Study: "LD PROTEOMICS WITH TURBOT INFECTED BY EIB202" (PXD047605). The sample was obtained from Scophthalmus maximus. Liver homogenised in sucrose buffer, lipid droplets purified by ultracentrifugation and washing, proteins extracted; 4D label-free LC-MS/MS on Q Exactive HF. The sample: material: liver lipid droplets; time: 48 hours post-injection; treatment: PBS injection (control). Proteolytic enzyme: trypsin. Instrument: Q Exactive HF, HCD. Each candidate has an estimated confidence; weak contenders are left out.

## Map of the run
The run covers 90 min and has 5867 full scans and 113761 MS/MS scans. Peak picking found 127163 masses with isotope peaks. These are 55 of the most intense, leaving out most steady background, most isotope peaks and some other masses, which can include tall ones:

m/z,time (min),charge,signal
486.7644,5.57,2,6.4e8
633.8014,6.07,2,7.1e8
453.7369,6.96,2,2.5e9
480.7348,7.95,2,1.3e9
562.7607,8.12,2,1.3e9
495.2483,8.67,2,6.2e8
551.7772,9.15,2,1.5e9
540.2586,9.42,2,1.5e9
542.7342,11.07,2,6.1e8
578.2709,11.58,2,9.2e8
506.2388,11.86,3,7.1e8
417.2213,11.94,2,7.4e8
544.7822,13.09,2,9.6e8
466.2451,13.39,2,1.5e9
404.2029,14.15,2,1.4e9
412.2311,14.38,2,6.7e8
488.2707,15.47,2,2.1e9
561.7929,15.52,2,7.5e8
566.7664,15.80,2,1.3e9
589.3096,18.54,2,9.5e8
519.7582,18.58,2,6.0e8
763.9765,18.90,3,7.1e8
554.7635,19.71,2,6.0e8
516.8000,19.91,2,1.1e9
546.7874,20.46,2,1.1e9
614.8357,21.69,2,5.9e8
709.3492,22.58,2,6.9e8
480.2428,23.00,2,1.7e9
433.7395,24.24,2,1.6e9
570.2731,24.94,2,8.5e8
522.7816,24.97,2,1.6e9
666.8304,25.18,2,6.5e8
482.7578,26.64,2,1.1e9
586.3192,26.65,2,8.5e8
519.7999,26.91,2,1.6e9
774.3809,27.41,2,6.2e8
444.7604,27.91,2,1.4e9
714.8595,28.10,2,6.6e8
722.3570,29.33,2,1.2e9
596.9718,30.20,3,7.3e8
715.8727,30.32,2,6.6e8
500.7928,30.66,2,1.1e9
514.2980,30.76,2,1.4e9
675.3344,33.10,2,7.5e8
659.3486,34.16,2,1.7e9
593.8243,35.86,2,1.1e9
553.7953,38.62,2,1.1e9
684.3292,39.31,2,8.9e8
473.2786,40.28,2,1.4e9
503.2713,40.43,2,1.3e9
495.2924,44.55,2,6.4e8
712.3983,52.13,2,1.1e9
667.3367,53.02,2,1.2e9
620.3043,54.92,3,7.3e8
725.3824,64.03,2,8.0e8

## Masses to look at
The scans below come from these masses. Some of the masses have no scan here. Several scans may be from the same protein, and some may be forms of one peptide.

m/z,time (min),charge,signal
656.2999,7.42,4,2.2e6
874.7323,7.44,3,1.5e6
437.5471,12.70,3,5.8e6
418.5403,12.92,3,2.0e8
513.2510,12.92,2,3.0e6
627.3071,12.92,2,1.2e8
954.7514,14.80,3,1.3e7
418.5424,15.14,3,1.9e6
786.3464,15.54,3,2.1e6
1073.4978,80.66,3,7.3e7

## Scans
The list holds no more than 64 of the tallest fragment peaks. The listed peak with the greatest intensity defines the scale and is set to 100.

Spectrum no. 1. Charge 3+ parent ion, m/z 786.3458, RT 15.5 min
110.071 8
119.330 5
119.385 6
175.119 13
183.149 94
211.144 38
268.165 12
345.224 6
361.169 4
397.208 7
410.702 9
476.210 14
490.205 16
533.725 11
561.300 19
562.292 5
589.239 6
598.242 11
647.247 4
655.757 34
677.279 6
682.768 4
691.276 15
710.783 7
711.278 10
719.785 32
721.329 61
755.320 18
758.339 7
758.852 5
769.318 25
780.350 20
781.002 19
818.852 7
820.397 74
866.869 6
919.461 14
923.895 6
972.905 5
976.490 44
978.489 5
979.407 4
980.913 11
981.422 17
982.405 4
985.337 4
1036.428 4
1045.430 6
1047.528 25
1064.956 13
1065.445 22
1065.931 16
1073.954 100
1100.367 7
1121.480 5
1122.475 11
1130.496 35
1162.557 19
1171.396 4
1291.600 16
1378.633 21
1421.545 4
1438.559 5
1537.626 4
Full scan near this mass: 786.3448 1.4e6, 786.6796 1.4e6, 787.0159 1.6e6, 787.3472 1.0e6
Peak annotations:
y1 +R: 175.119
y3 +AV: 345.224
y5 +SE: 561.300
y6 +C(cam): 721.329
y6^2: 361.169
y7 +V: 820.397
y7^2: 410.702
y8 +V: 919.461
y9 +G: 976.490
y10 +A: 1047.528
y11 +D: 1162.557
y12 +E: 1291.600
y13 +S: 1378.633
y14^2 +H: 758.339
y16^2 +C(cam)G: 866.869
y17^2 +N: 923.895
y18^2 +N: 980.913
y19^2 +E: 1045.430
y20^2 +G: 1073.954
y21^2 +L: 1130.496
b2 +PL: 211.144
b3 +G: 268.165
b4 +E: 397.208
b9: 979.407
b9^2: 490.205
b10^2 +S: 533.725
b11^2 +E: 598.242
b12^2 +D: 655.757
b13^2 +A: 691.276
b14 +G: 1438.559
b14^2: 719.785
b15 +V: 1537.626
b15^2: 769.318
b16^2 +V: 818.852
y19-H2O^2: 1036.428
y20-H2O^2: 1064.956
y20-NH3^2: 1065.445
y21-H2O^2: 1121.480
b11-H2O^2: 589.239
b12-NH3^2: 647.247
b13-NH3^2: 682.768
b14-NH3: 1421.545
b14-H2O^2: 710.783
b14-NH3^2: 711.278
a2: 183.149
precursor-H2O^3: 780.350
imm. H: 110.071
y18^2+i: 981.422
Likeliest peptide: PLGENNC(cam)GHSEDAGVVC(cam)SEAVR (99%)

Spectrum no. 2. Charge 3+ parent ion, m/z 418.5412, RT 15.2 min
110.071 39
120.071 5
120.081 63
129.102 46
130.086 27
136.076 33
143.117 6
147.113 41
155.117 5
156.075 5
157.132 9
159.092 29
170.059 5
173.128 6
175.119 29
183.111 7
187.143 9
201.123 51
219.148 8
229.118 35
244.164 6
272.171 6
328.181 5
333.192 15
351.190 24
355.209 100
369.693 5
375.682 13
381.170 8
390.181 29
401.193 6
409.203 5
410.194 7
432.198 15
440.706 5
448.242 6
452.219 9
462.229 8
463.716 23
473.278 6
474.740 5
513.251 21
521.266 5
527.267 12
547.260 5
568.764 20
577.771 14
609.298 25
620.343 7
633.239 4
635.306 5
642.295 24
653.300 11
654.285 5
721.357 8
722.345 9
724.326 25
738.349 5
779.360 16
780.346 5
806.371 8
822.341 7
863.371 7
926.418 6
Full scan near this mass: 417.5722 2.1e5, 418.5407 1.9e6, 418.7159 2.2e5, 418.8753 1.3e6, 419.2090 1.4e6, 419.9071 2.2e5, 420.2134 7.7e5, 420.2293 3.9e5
Peak annotations:
y1 +K: 147.113
y2 +W: 333.192
y4 +GH: 527.267
y5 +D: 642.295
y6 +H: 779.360
y6^2: 390.181
y7 +F: 926.418
y7^2: 463.716
y8^2 +V: 513.251
y9^2 +E: 577.771
b2 +VE: 229.118
b3 +V: 328.181
y1-H2O: 129.102
y1-NH3: 130.086
y9-H2O^2: 568.764
a2: 201.123
imm. H: 110.071
imm. F: 120.081
imm. W: 159.092
Likeliest peptide: VEVFHDGHWK (99%)

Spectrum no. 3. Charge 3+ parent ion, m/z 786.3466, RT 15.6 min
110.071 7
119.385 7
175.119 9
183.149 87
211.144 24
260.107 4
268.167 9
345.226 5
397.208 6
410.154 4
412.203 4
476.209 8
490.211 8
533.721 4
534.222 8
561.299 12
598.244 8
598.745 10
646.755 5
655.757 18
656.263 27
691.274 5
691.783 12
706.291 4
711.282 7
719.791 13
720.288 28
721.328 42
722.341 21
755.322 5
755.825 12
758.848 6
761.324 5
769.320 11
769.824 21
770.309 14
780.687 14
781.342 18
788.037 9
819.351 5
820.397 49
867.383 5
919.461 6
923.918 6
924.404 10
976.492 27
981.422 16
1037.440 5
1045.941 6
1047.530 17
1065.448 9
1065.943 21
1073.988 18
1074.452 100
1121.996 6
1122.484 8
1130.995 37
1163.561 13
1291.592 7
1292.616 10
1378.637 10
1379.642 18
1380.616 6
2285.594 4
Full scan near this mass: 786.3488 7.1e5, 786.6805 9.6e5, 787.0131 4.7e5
The same precursor as scan 1 and at about the same time. The peaks in common include scan 1's y5, y6, y7, y8, y9, y10, y12 and y13.
Peak annotations:
y1 +R: 175.119
y3 +AV: 345.226
y5 +SE: 561.299
y6 +C(cam): 721.328
y7 +V: 820.397
y8 +V: 919.461
y9 +G: 976.492
y10 +A: 1047.530
y12 +ED: 1291.592
y13 +S: 1378.637
b2 +PL: 211.144
b3 +G: 268.167
b4 +E: 397.208
b9^2: 490.211
b10^2 +S: 533.721
b11^2 +E: 598.244
b12^2 +D: 655.757
b13^2 +A: 691.274
b14^2 +G: 719.791
b15^2 +V: 769.320
y20-NH3^2: 1065.448
b12-H2O^2: 646.755
b14-NH3^2: 711.282
a2: 183.149
internal VC(cam): 260.107
imm. H: 110.071
b11^2+i: 598.745
b12^2+i: 656.263
y20-NH3^2+i: 1065.943
Likeliest peptide: PLGENNC(cam)GHSEDAGVVC(cam)SEAVR (99%)

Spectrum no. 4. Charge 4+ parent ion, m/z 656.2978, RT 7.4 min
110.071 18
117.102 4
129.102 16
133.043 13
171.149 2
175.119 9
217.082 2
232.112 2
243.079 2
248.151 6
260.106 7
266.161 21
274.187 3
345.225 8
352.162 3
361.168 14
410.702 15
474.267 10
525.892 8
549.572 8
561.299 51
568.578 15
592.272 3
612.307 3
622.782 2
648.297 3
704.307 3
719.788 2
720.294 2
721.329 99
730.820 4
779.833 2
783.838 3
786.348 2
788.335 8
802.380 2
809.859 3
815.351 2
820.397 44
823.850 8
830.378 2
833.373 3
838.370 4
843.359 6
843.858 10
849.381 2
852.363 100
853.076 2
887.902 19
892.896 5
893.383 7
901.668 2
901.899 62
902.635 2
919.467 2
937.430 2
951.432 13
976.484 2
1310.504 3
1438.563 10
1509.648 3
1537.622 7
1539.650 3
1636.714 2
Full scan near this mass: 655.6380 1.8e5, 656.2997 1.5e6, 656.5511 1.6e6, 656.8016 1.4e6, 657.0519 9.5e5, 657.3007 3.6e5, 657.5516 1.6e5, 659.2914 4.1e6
Compared with scan 3, this peptide measures about 265.14 Da heavier. Recurring here: that scan's y1, y3, y5, y6, y7, y8 and y9. Moved by the same mass, divided by the ion's charge: that scan's b9^2 to 622.782 (b11^2 here), b11^2 to 730.820 (b13^2 here), b12^2 to 788.335 (b14^2 here), b13^2 to 823.850 (b15^2 here), b14^2 to 852.363 (b16^2 here).
Peak annotations:
y1 +R: 175.119
y2 +V: 274.187
y3 +A: 345.225
y4 +E: 474.267
y5 +S: 561.299
y6 +C(cam): 721.329
y6^2: 361.168
y7 +V: 820.397
y7^2: 410.702
y8 +V: 919.467
y9 +G: 976.484
y22^3: 786.348
b2 +HK: 266.161
b11^2: 622.782
b13^2 +SE: 730.820
b14^2 +D: 788.335
b14^3: 525.892
b15^2 +A: 823.850
b15^3: 549.572
b16^2 +G: 852.363
b16^3: 568.578
b17^2 +V: 901.899
b18^2 +V: 951.432
y6-NH3: 704.307
y6-H2O^2: 352.162
y7-H2O: 802.380
b2-H2O: 248.151
b16-H2O^2: 843.359
b17-H2O^2: 892.896
b17-NH3^2: 893.383
internal SE: 217.082
internal VC(cam)-CO: 232.112
internal VC(cam): 260.106
imm. H: 110.071
imm. C(cam): 133.043
b16-H2O^2+i: 843.858
Likeliest peptide: HKPLGENNC(cam)GHSEDAGVVC(cam)SEAVR (98%)

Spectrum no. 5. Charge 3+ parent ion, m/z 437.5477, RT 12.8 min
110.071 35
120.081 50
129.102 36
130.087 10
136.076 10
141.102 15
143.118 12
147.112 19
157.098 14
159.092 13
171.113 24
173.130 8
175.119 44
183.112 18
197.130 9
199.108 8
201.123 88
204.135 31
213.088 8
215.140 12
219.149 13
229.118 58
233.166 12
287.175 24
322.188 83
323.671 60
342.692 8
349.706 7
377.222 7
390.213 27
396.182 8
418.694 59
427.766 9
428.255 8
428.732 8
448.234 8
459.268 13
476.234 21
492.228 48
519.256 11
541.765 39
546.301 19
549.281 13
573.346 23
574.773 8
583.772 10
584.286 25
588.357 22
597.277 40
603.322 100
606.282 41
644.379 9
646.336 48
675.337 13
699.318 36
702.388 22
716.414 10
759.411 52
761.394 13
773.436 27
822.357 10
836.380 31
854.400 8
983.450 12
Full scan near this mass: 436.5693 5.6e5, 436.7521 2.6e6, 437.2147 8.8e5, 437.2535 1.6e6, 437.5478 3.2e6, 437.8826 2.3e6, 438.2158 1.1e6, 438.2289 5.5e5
Peak annotations:
y1 +K: 147.112
y5: 699.318
y6 +H: 836.380
y6^2: 418.694
y7 +F: 983.450
y7^2: 492.228
y8^2 +V: 541.765
y9^2 +E: 606.282
b2 +VE: 229.118
y1-H2O: 129.102
y1-NH3: 130.087
y9-H2O^2: 597.277
a2: 201.123
imm. H: 110.071
imm. F: 120.081
imm. W: 159.092
Likeliest peptide: VEVFHDGH(cam)WK (45%)

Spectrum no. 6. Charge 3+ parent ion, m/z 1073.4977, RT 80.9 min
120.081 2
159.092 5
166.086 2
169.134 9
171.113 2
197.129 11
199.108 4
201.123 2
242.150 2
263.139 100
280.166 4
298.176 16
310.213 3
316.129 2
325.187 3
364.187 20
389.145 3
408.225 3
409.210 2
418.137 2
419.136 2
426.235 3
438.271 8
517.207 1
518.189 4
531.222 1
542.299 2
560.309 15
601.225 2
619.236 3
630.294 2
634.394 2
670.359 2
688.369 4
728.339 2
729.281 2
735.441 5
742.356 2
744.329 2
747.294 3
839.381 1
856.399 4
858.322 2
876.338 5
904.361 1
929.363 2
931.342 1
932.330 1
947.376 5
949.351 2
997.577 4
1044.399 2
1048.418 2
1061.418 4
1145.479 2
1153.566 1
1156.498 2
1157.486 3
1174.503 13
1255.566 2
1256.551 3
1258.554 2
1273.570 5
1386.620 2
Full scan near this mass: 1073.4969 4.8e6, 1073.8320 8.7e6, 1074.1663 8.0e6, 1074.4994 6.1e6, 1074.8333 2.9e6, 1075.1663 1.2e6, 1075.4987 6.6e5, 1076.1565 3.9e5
Peak annotations:
y1 +F: 166.086
y2 +P: 263.139
y3 +T: 364.187
y5 +PV: 560.309
y6 +Q: 688.369
y9 +PVI: 997.577
b3 +SDW: 389.145
b4 +E: 518.189
b5 +T: 619.236
b6 +Q: 747.294
b7 +E: 876.338
b8 +A: 947.376
b9 +N: 1061.418
b10 +I: 1174.503
b11 +V: 1273.570
y5-H2O: 542.299
y6-H2O: 670.359
b5-H2O: 601.225
b6-H2O: 729.281
b7-H2O: 858.322
b8-H2O: 929.363
b9-NH3: 1044.399
b10-H2O: 1156.498
b11-H2O: 1255.566
b11-NH3: 1256.551
internal PV-CO: 169.134
internal TP-CO: 171.113
internal PV: 197.129
internal TP: 199.108
internal VT: 201.123
internal IQ: 242.150
internal PVT-H2O: 280.166
internal PVT: 298.176
internal PVI: 310.213
internal WE: 316.129
internal QPV: 325.187
internal C(cam)QE: 418.137
internal NC(cam)GS: 419.136
internal QPVT: 426.235
internal PVIQ: 438.271
internal VC(cam)QE: 517.207
internal C(cam)QEI: 531.222
internal PVIQPV: 634.394
imm. F: 120.081
imm. W: 159.092
Likeliest peptide: SDWETQEANIVC(cam)QEINC(cam)GSPVIQPVTPF (99%)

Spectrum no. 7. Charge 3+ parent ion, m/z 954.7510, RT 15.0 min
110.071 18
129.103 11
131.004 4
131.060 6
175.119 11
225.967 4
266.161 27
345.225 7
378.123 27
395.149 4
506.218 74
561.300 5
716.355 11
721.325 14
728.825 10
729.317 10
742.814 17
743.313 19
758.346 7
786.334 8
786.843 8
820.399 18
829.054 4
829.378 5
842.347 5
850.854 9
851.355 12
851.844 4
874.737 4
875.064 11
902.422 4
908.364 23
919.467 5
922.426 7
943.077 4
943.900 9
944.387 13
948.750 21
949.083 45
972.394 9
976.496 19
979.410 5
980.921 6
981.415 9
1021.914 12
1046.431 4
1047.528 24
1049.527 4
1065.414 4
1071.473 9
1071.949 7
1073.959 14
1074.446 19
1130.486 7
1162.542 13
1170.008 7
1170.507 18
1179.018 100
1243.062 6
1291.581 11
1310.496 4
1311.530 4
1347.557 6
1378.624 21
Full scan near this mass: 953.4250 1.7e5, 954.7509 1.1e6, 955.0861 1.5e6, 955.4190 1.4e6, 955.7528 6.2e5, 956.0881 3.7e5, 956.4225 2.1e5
Compared with scan 4, the neutral mass is about 240.07 Da heavier. The peaks in common include scan 4's y1, y3, y5, y6, y7, y8 and y9. Shifted by that mass, divided by the ion's charge: scan 4's b2 to 506.218 (b4 here), b11^2 to 742.814 (b13^2 here), b13^2 to 850.854 (b15^2 here), b14^2 to 908.364 (b16^2 here), b16^2 to 972.394 (b18^2 here).
Peak annotations:
y1 +R: 175.119
y3 +AV: 345.225
y5 +SE: 561.300
y6 +C(cam): 721.325
y7 +V: 820.399
y8 +V: 919.467
y9 +G: 976.496
y10 +A: 1047.528
y11 +D: 1162.542
y12 +E: 1291.581
y13 +S: 1378.624
y14^2 +H: 758.346
y18^2: 980.921
y20^2 +GE: 1073.959
y22^2 +PL: 1179.018
y23^2 +K: 1243.062
y24^3 +H: 874.737
b3 +C(pyrocam)PH: 378.123
b4 +K: 506.218
b6 +PL: 716.355
b8 +GE: 902.422
b12: 1347.557
b13^2 +H: 742.814
b14^2 +S: 786.334
b15^2 +E: 850.854
b16^2 +D: 908.364
b18^2 +AG: 972.394
b19^2 +V: 1021.914
b20^2 +V: 1071.473
y22-H2O^2: 1170.008
y22-NH3^2: 1170.507
b15-NH3^2: 842.347
precursor-H2O^3: 948.750
precursor-NH3^3: 949.083
internal HK: 266.161
imm. H: 110.071
b13^2+i: 743.313
b15^2+i: 851.355
y24^3+i: 875.064
y18^2+i: 981.415
Likeliest peptide: C(pyrocam)PHKPLGENNC(cam)GHSEDAGVVC(cam)SEAVR (70%)

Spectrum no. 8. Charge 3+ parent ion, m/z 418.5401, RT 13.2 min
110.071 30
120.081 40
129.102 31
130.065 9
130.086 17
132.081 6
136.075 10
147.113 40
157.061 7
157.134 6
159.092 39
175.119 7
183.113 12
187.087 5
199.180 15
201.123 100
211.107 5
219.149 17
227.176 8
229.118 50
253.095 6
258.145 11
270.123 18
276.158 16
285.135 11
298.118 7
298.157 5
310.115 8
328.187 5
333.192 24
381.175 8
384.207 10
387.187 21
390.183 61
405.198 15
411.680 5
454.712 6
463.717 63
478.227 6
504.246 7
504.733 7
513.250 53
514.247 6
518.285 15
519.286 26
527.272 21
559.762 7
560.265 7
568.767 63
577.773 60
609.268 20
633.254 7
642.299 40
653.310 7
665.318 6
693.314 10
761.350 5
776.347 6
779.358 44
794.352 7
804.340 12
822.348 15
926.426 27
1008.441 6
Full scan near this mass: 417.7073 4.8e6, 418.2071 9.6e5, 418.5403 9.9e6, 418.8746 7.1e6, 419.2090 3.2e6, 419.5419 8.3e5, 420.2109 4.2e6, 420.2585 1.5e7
The same precursor as scan 2, but 2 min earlier. Recurring here: scan 2's y4, y5, y6, y6^2, y7, y7^2, y8^2 and y9^2.
Peak annotations:
y1 +K: 147.113
y2 +W: 333.192
y4 +GH: 527.272
y5 +D: 642.299
y6 +H: 779.358
y6^2: 390.183
y7 +F: 926.426
y7^2: 463.717
y8^2 +V: 513.250
y9^2 +E: 577.773
b2 +VE: 229.118
b3 +V: 328.187
y1-H2O: 129.102
y1-NH3: 130.086
y6-H2O: 761.350
y6-H2O^2: 381.175
y7-H2O^2: 454.712
y8-H2O^2: 504.246
y8-NH3^2: 504.733
y9-H2O^2: 568.767
b2-H2O: 211.107
a2: 201.123
internal HD: 253.095
internal FH: 285.135
internal HDG: 310.115
imm. H: 110.071
imm. F: 120.081
imm. W: 159.092
Likeliest peptide: VEVFHDGHWK (99%)

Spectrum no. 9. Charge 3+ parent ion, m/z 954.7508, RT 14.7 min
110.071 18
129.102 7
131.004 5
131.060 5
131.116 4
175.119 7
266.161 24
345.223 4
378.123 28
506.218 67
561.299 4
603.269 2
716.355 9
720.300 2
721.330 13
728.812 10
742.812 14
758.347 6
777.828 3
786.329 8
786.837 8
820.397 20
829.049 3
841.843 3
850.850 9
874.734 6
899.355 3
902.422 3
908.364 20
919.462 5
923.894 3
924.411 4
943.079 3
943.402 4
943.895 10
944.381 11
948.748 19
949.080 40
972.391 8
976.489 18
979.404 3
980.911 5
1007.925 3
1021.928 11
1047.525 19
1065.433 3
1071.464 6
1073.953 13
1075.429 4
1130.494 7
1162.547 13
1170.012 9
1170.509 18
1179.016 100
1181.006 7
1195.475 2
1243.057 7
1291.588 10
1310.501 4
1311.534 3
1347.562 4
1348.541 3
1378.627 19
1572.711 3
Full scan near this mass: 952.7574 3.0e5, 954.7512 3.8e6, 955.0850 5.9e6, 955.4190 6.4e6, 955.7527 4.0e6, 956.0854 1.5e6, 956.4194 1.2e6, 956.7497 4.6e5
Relative to scan 4, this peptide measures about 240.07 Da heavier. Shared peaks include scan 4's y1, y3, y5, y6, y7, y8 and y9. Moved by the same mass, divided by the ion's charge: scan 4's b2 to 506.218 (b4 here), b11^2 to 742.812 (b13^2 here), b13^2 to 850.850 (b15^2 here), b14^2 to 908.364 (b16^2 here), b16^2 to 972.391 (b18^2 here).
Peak annotations:
y1 +R: 175.119
y3 +AV: 345.223
y5 +SE: 561.299
y6 +C(cam): 721.330
y7 +V: 820.397
y8 +V: 919.462
y9 +G: 976.489
y10 +A: 1047.525
y11 +D: 1162.547
y12 +E: 1291.588
y13 +S: 1378.627
y14^2 +H: 758.347
y15 +G: 1572.711
y17^2 +NC(cam): 923.894
y18^2 +N: 980.911
y20^2 +GE: 1073.953
y22^2 +PL: 1179.016
y23^2 +K: 1243.057
y23^3: 829.049
y24^3 +H: 874.734
b3 +C(pyrocam)PH: 378.123
b4 +K: 506.218
b5 +P: 603.269
b6 +L: 716.355
b8 +GE: 902.422
b12: 1347.562
b13^2 +H: 742.812
b14^2 +S: 786.329
b15^2 +E: 850.850
b16^2 +D: 908.364
b18^2 +AG: 972.391
b19^2 +V: 1021.928
b20^2 +V: 1071.464
y20-NH3^2: 1065.433
y22-H2O^2: 1170.012
y22-NH3^2: 1170.509
b15-H2O^2: 841.843
b16-H2O^2: 899.355
precursor-H2O^3: 948.748
precursor-NH3^3: 949.080
internal HK: 266.161
imm. H: 110.071
b14^2+i: 786.837
Likeliest peptide: C(pyrocam)PHKPLGENNC(cam)GHSEDAGVVC(cam)SEAVR (70%)

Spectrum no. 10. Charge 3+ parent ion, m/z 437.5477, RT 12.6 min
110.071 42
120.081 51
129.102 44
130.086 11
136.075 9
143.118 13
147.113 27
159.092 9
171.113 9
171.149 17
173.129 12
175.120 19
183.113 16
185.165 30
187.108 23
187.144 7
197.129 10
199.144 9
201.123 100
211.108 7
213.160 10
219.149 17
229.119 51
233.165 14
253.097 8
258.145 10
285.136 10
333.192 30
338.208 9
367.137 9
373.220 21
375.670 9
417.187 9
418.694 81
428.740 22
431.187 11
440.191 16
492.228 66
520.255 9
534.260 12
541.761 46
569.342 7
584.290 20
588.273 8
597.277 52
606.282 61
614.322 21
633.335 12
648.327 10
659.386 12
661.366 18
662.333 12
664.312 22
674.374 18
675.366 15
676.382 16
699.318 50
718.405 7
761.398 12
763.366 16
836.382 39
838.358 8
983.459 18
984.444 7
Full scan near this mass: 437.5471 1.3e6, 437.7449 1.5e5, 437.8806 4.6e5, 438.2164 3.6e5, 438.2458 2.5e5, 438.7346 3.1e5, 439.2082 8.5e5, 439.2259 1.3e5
Compared with scan 2, this peptide measures about 57.02 Da heavier. Recurring here: scan 2's b2, y1 and y2. Moved by the same mass, divided by the ion's charge: that scan's y4 to 584.290, y5 to 699.318, y6 to 836.382, y6^2 to 418.694, y7^2 to 492.228.
Peak annotations:
y1 +K: 147.113
y2 +W: 333.192
y4 +GH(cam): 584.290
y5 +D: 699.318
y6 +H: 836.382
y6^2: 418.694
y7^2 +F: 492.228
y8^2 +V: 541.761
y9^2 +E: 606.282
b2 +VE: 229.119
y1-H2O: 129.102
y1-NH3: 130.086
y9-H2O^2: 597.277
b2-H2O: 211.108
a2: 201.123
internal FH: 285.136
internal DGH(cam): 367.137
imm. H: 110.071
imm. F: 120.081
imm. W: 159.092
Likeliest peptide: VEVFHDGH(cam)WK (70%)

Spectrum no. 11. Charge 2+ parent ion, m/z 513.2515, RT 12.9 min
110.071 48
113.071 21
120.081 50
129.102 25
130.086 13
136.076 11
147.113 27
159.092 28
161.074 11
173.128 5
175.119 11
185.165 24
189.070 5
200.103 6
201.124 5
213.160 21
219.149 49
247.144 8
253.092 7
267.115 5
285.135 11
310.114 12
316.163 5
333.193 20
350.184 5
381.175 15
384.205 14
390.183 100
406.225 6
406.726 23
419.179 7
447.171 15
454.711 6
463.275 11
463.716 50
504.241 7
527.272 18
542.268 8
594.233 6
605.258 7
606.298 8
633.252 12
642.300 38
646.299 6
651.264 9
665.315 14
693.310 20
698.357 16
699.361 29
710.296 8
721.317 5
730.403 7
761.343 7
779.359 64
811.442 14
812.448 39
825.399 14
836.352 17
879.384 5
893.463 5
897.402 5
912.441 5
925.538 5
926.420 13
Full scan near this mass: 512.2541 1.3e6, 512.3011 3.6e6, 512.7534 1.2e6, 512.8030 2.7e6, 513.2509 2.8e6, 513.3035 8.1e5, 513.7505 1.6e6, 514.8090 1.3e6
Relative to scan 8, the neutral mass is about 228.11 Da lighter. Shared peaks include scan 8's y1, y2, y4, y5, y6, y6^2, y7 and y7^2.
Peak annotations:
y1 +K: 147.113
y2 +W: 333.193
y4 +GH: 527.272
y5 +D: 642.300
y6 +H: 779.359
y6^2: 390.183
y7 +F: 926.420
y7^2: 463.716
b2 +VF: 247.144
b3 +H: 384.205
b6 +DGH: 693.310
b7 +W: 879.384
y1-H2O: 129.102
y1-NH3: 130.086
y2-NH3: 316.163
y6-H2O: 761.343
y6-H2O^2: 381.175
y7-H2O^2: 454.711
a2: 219.149
a6: 665.315
precursor-H2O^2: 504.241
internal HD: 253.092
internal FH: 285.135
internal HDG: 310.114
internal HDGH: 447.171
imm. H: 110.071
imm. F: 120.081
imm. W: 159.092
Likeliest peptide: VFHDGHWK (99%)

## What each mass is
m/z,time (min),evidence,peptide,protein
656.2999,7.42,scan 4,HKPLGENNC(cam)GHSEDAGVVC(cam)SEAVR,Soluble scavenger receptor cysteine-rich domain-containing protein SSC5D (A0A2U9CTD0)
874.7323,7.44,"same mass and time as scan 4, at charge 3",HKPLGENNC(cam)GHSEDAGVVC(cam)SEAVR,Soluble scavenger receptor cysteine-rich domain-containing protein SSC5D (A0A2U9CTD0)
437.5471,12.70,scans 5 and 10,VEVFHDGH(cam)WK (uncertain),"Soluble scavenger receptor cysteine-rich domain-containing protein SSC5D (A0A2U9CTD0), if the peptide is right"
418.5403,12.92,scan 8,VEVFHDGHWK,Soluble scavenger receptor cysteine-rich domain-containing protein SSC5D (A0A2U9CTD0)
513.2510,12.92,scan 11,VFHDGHWK,Soluble scavenger receptor cysteine-rich domain-containing protein SSC5D (A0A2U9CTD0)
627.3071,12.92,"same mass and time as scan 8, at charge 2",VEVFHDGHWK,Soluble scavenger receptor cysteine-rich domain-containing protein SSC5D (A0A2U9CTD0)
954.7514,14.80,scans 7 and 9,C(pyrocam)PHKPLGENNC(cam)GHSEDAGVVC(cam)SEAVR (uncertain),"Soluble scavenger receptor cysteine-rich domain-containing protein SSC5D (A0A2U9CTD0), if the peptide is right"
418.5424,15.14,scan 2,VEVFHDGHWK,Soluble scavenger receptor cysteine-rich domain-containing protein SSC5D (A0A2U9CTD0)
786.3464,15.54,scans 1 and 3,PLGENNC(cam)GHSEDAGVVC(cam)SEAVR,Soluble scavenger receptor cysteine-rich domain-containing protein SSC5D (A0A2U9CTD0)
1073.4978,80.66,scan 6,SDWETQEANIVC(cam)QEINC(cam)GSPVIQPVTPF,Soluble scavenger receptor cysteine-rich domain-containing protein SSC5D (A0A2U9CTD0)

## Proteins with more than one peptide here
- Scans 1, 2, 3, 4, 6, 8 and 11: 5 peptides of Soluble scavenger receptor cysteine-rich domain-containing protein SSC5D (SMAX5B_008157, A0A2U9CTD0). These scans cover residues 337-360, 372-381 and 386-413 of its 1497 residues. Scans 5, 7, 9 and 10 may belong here too.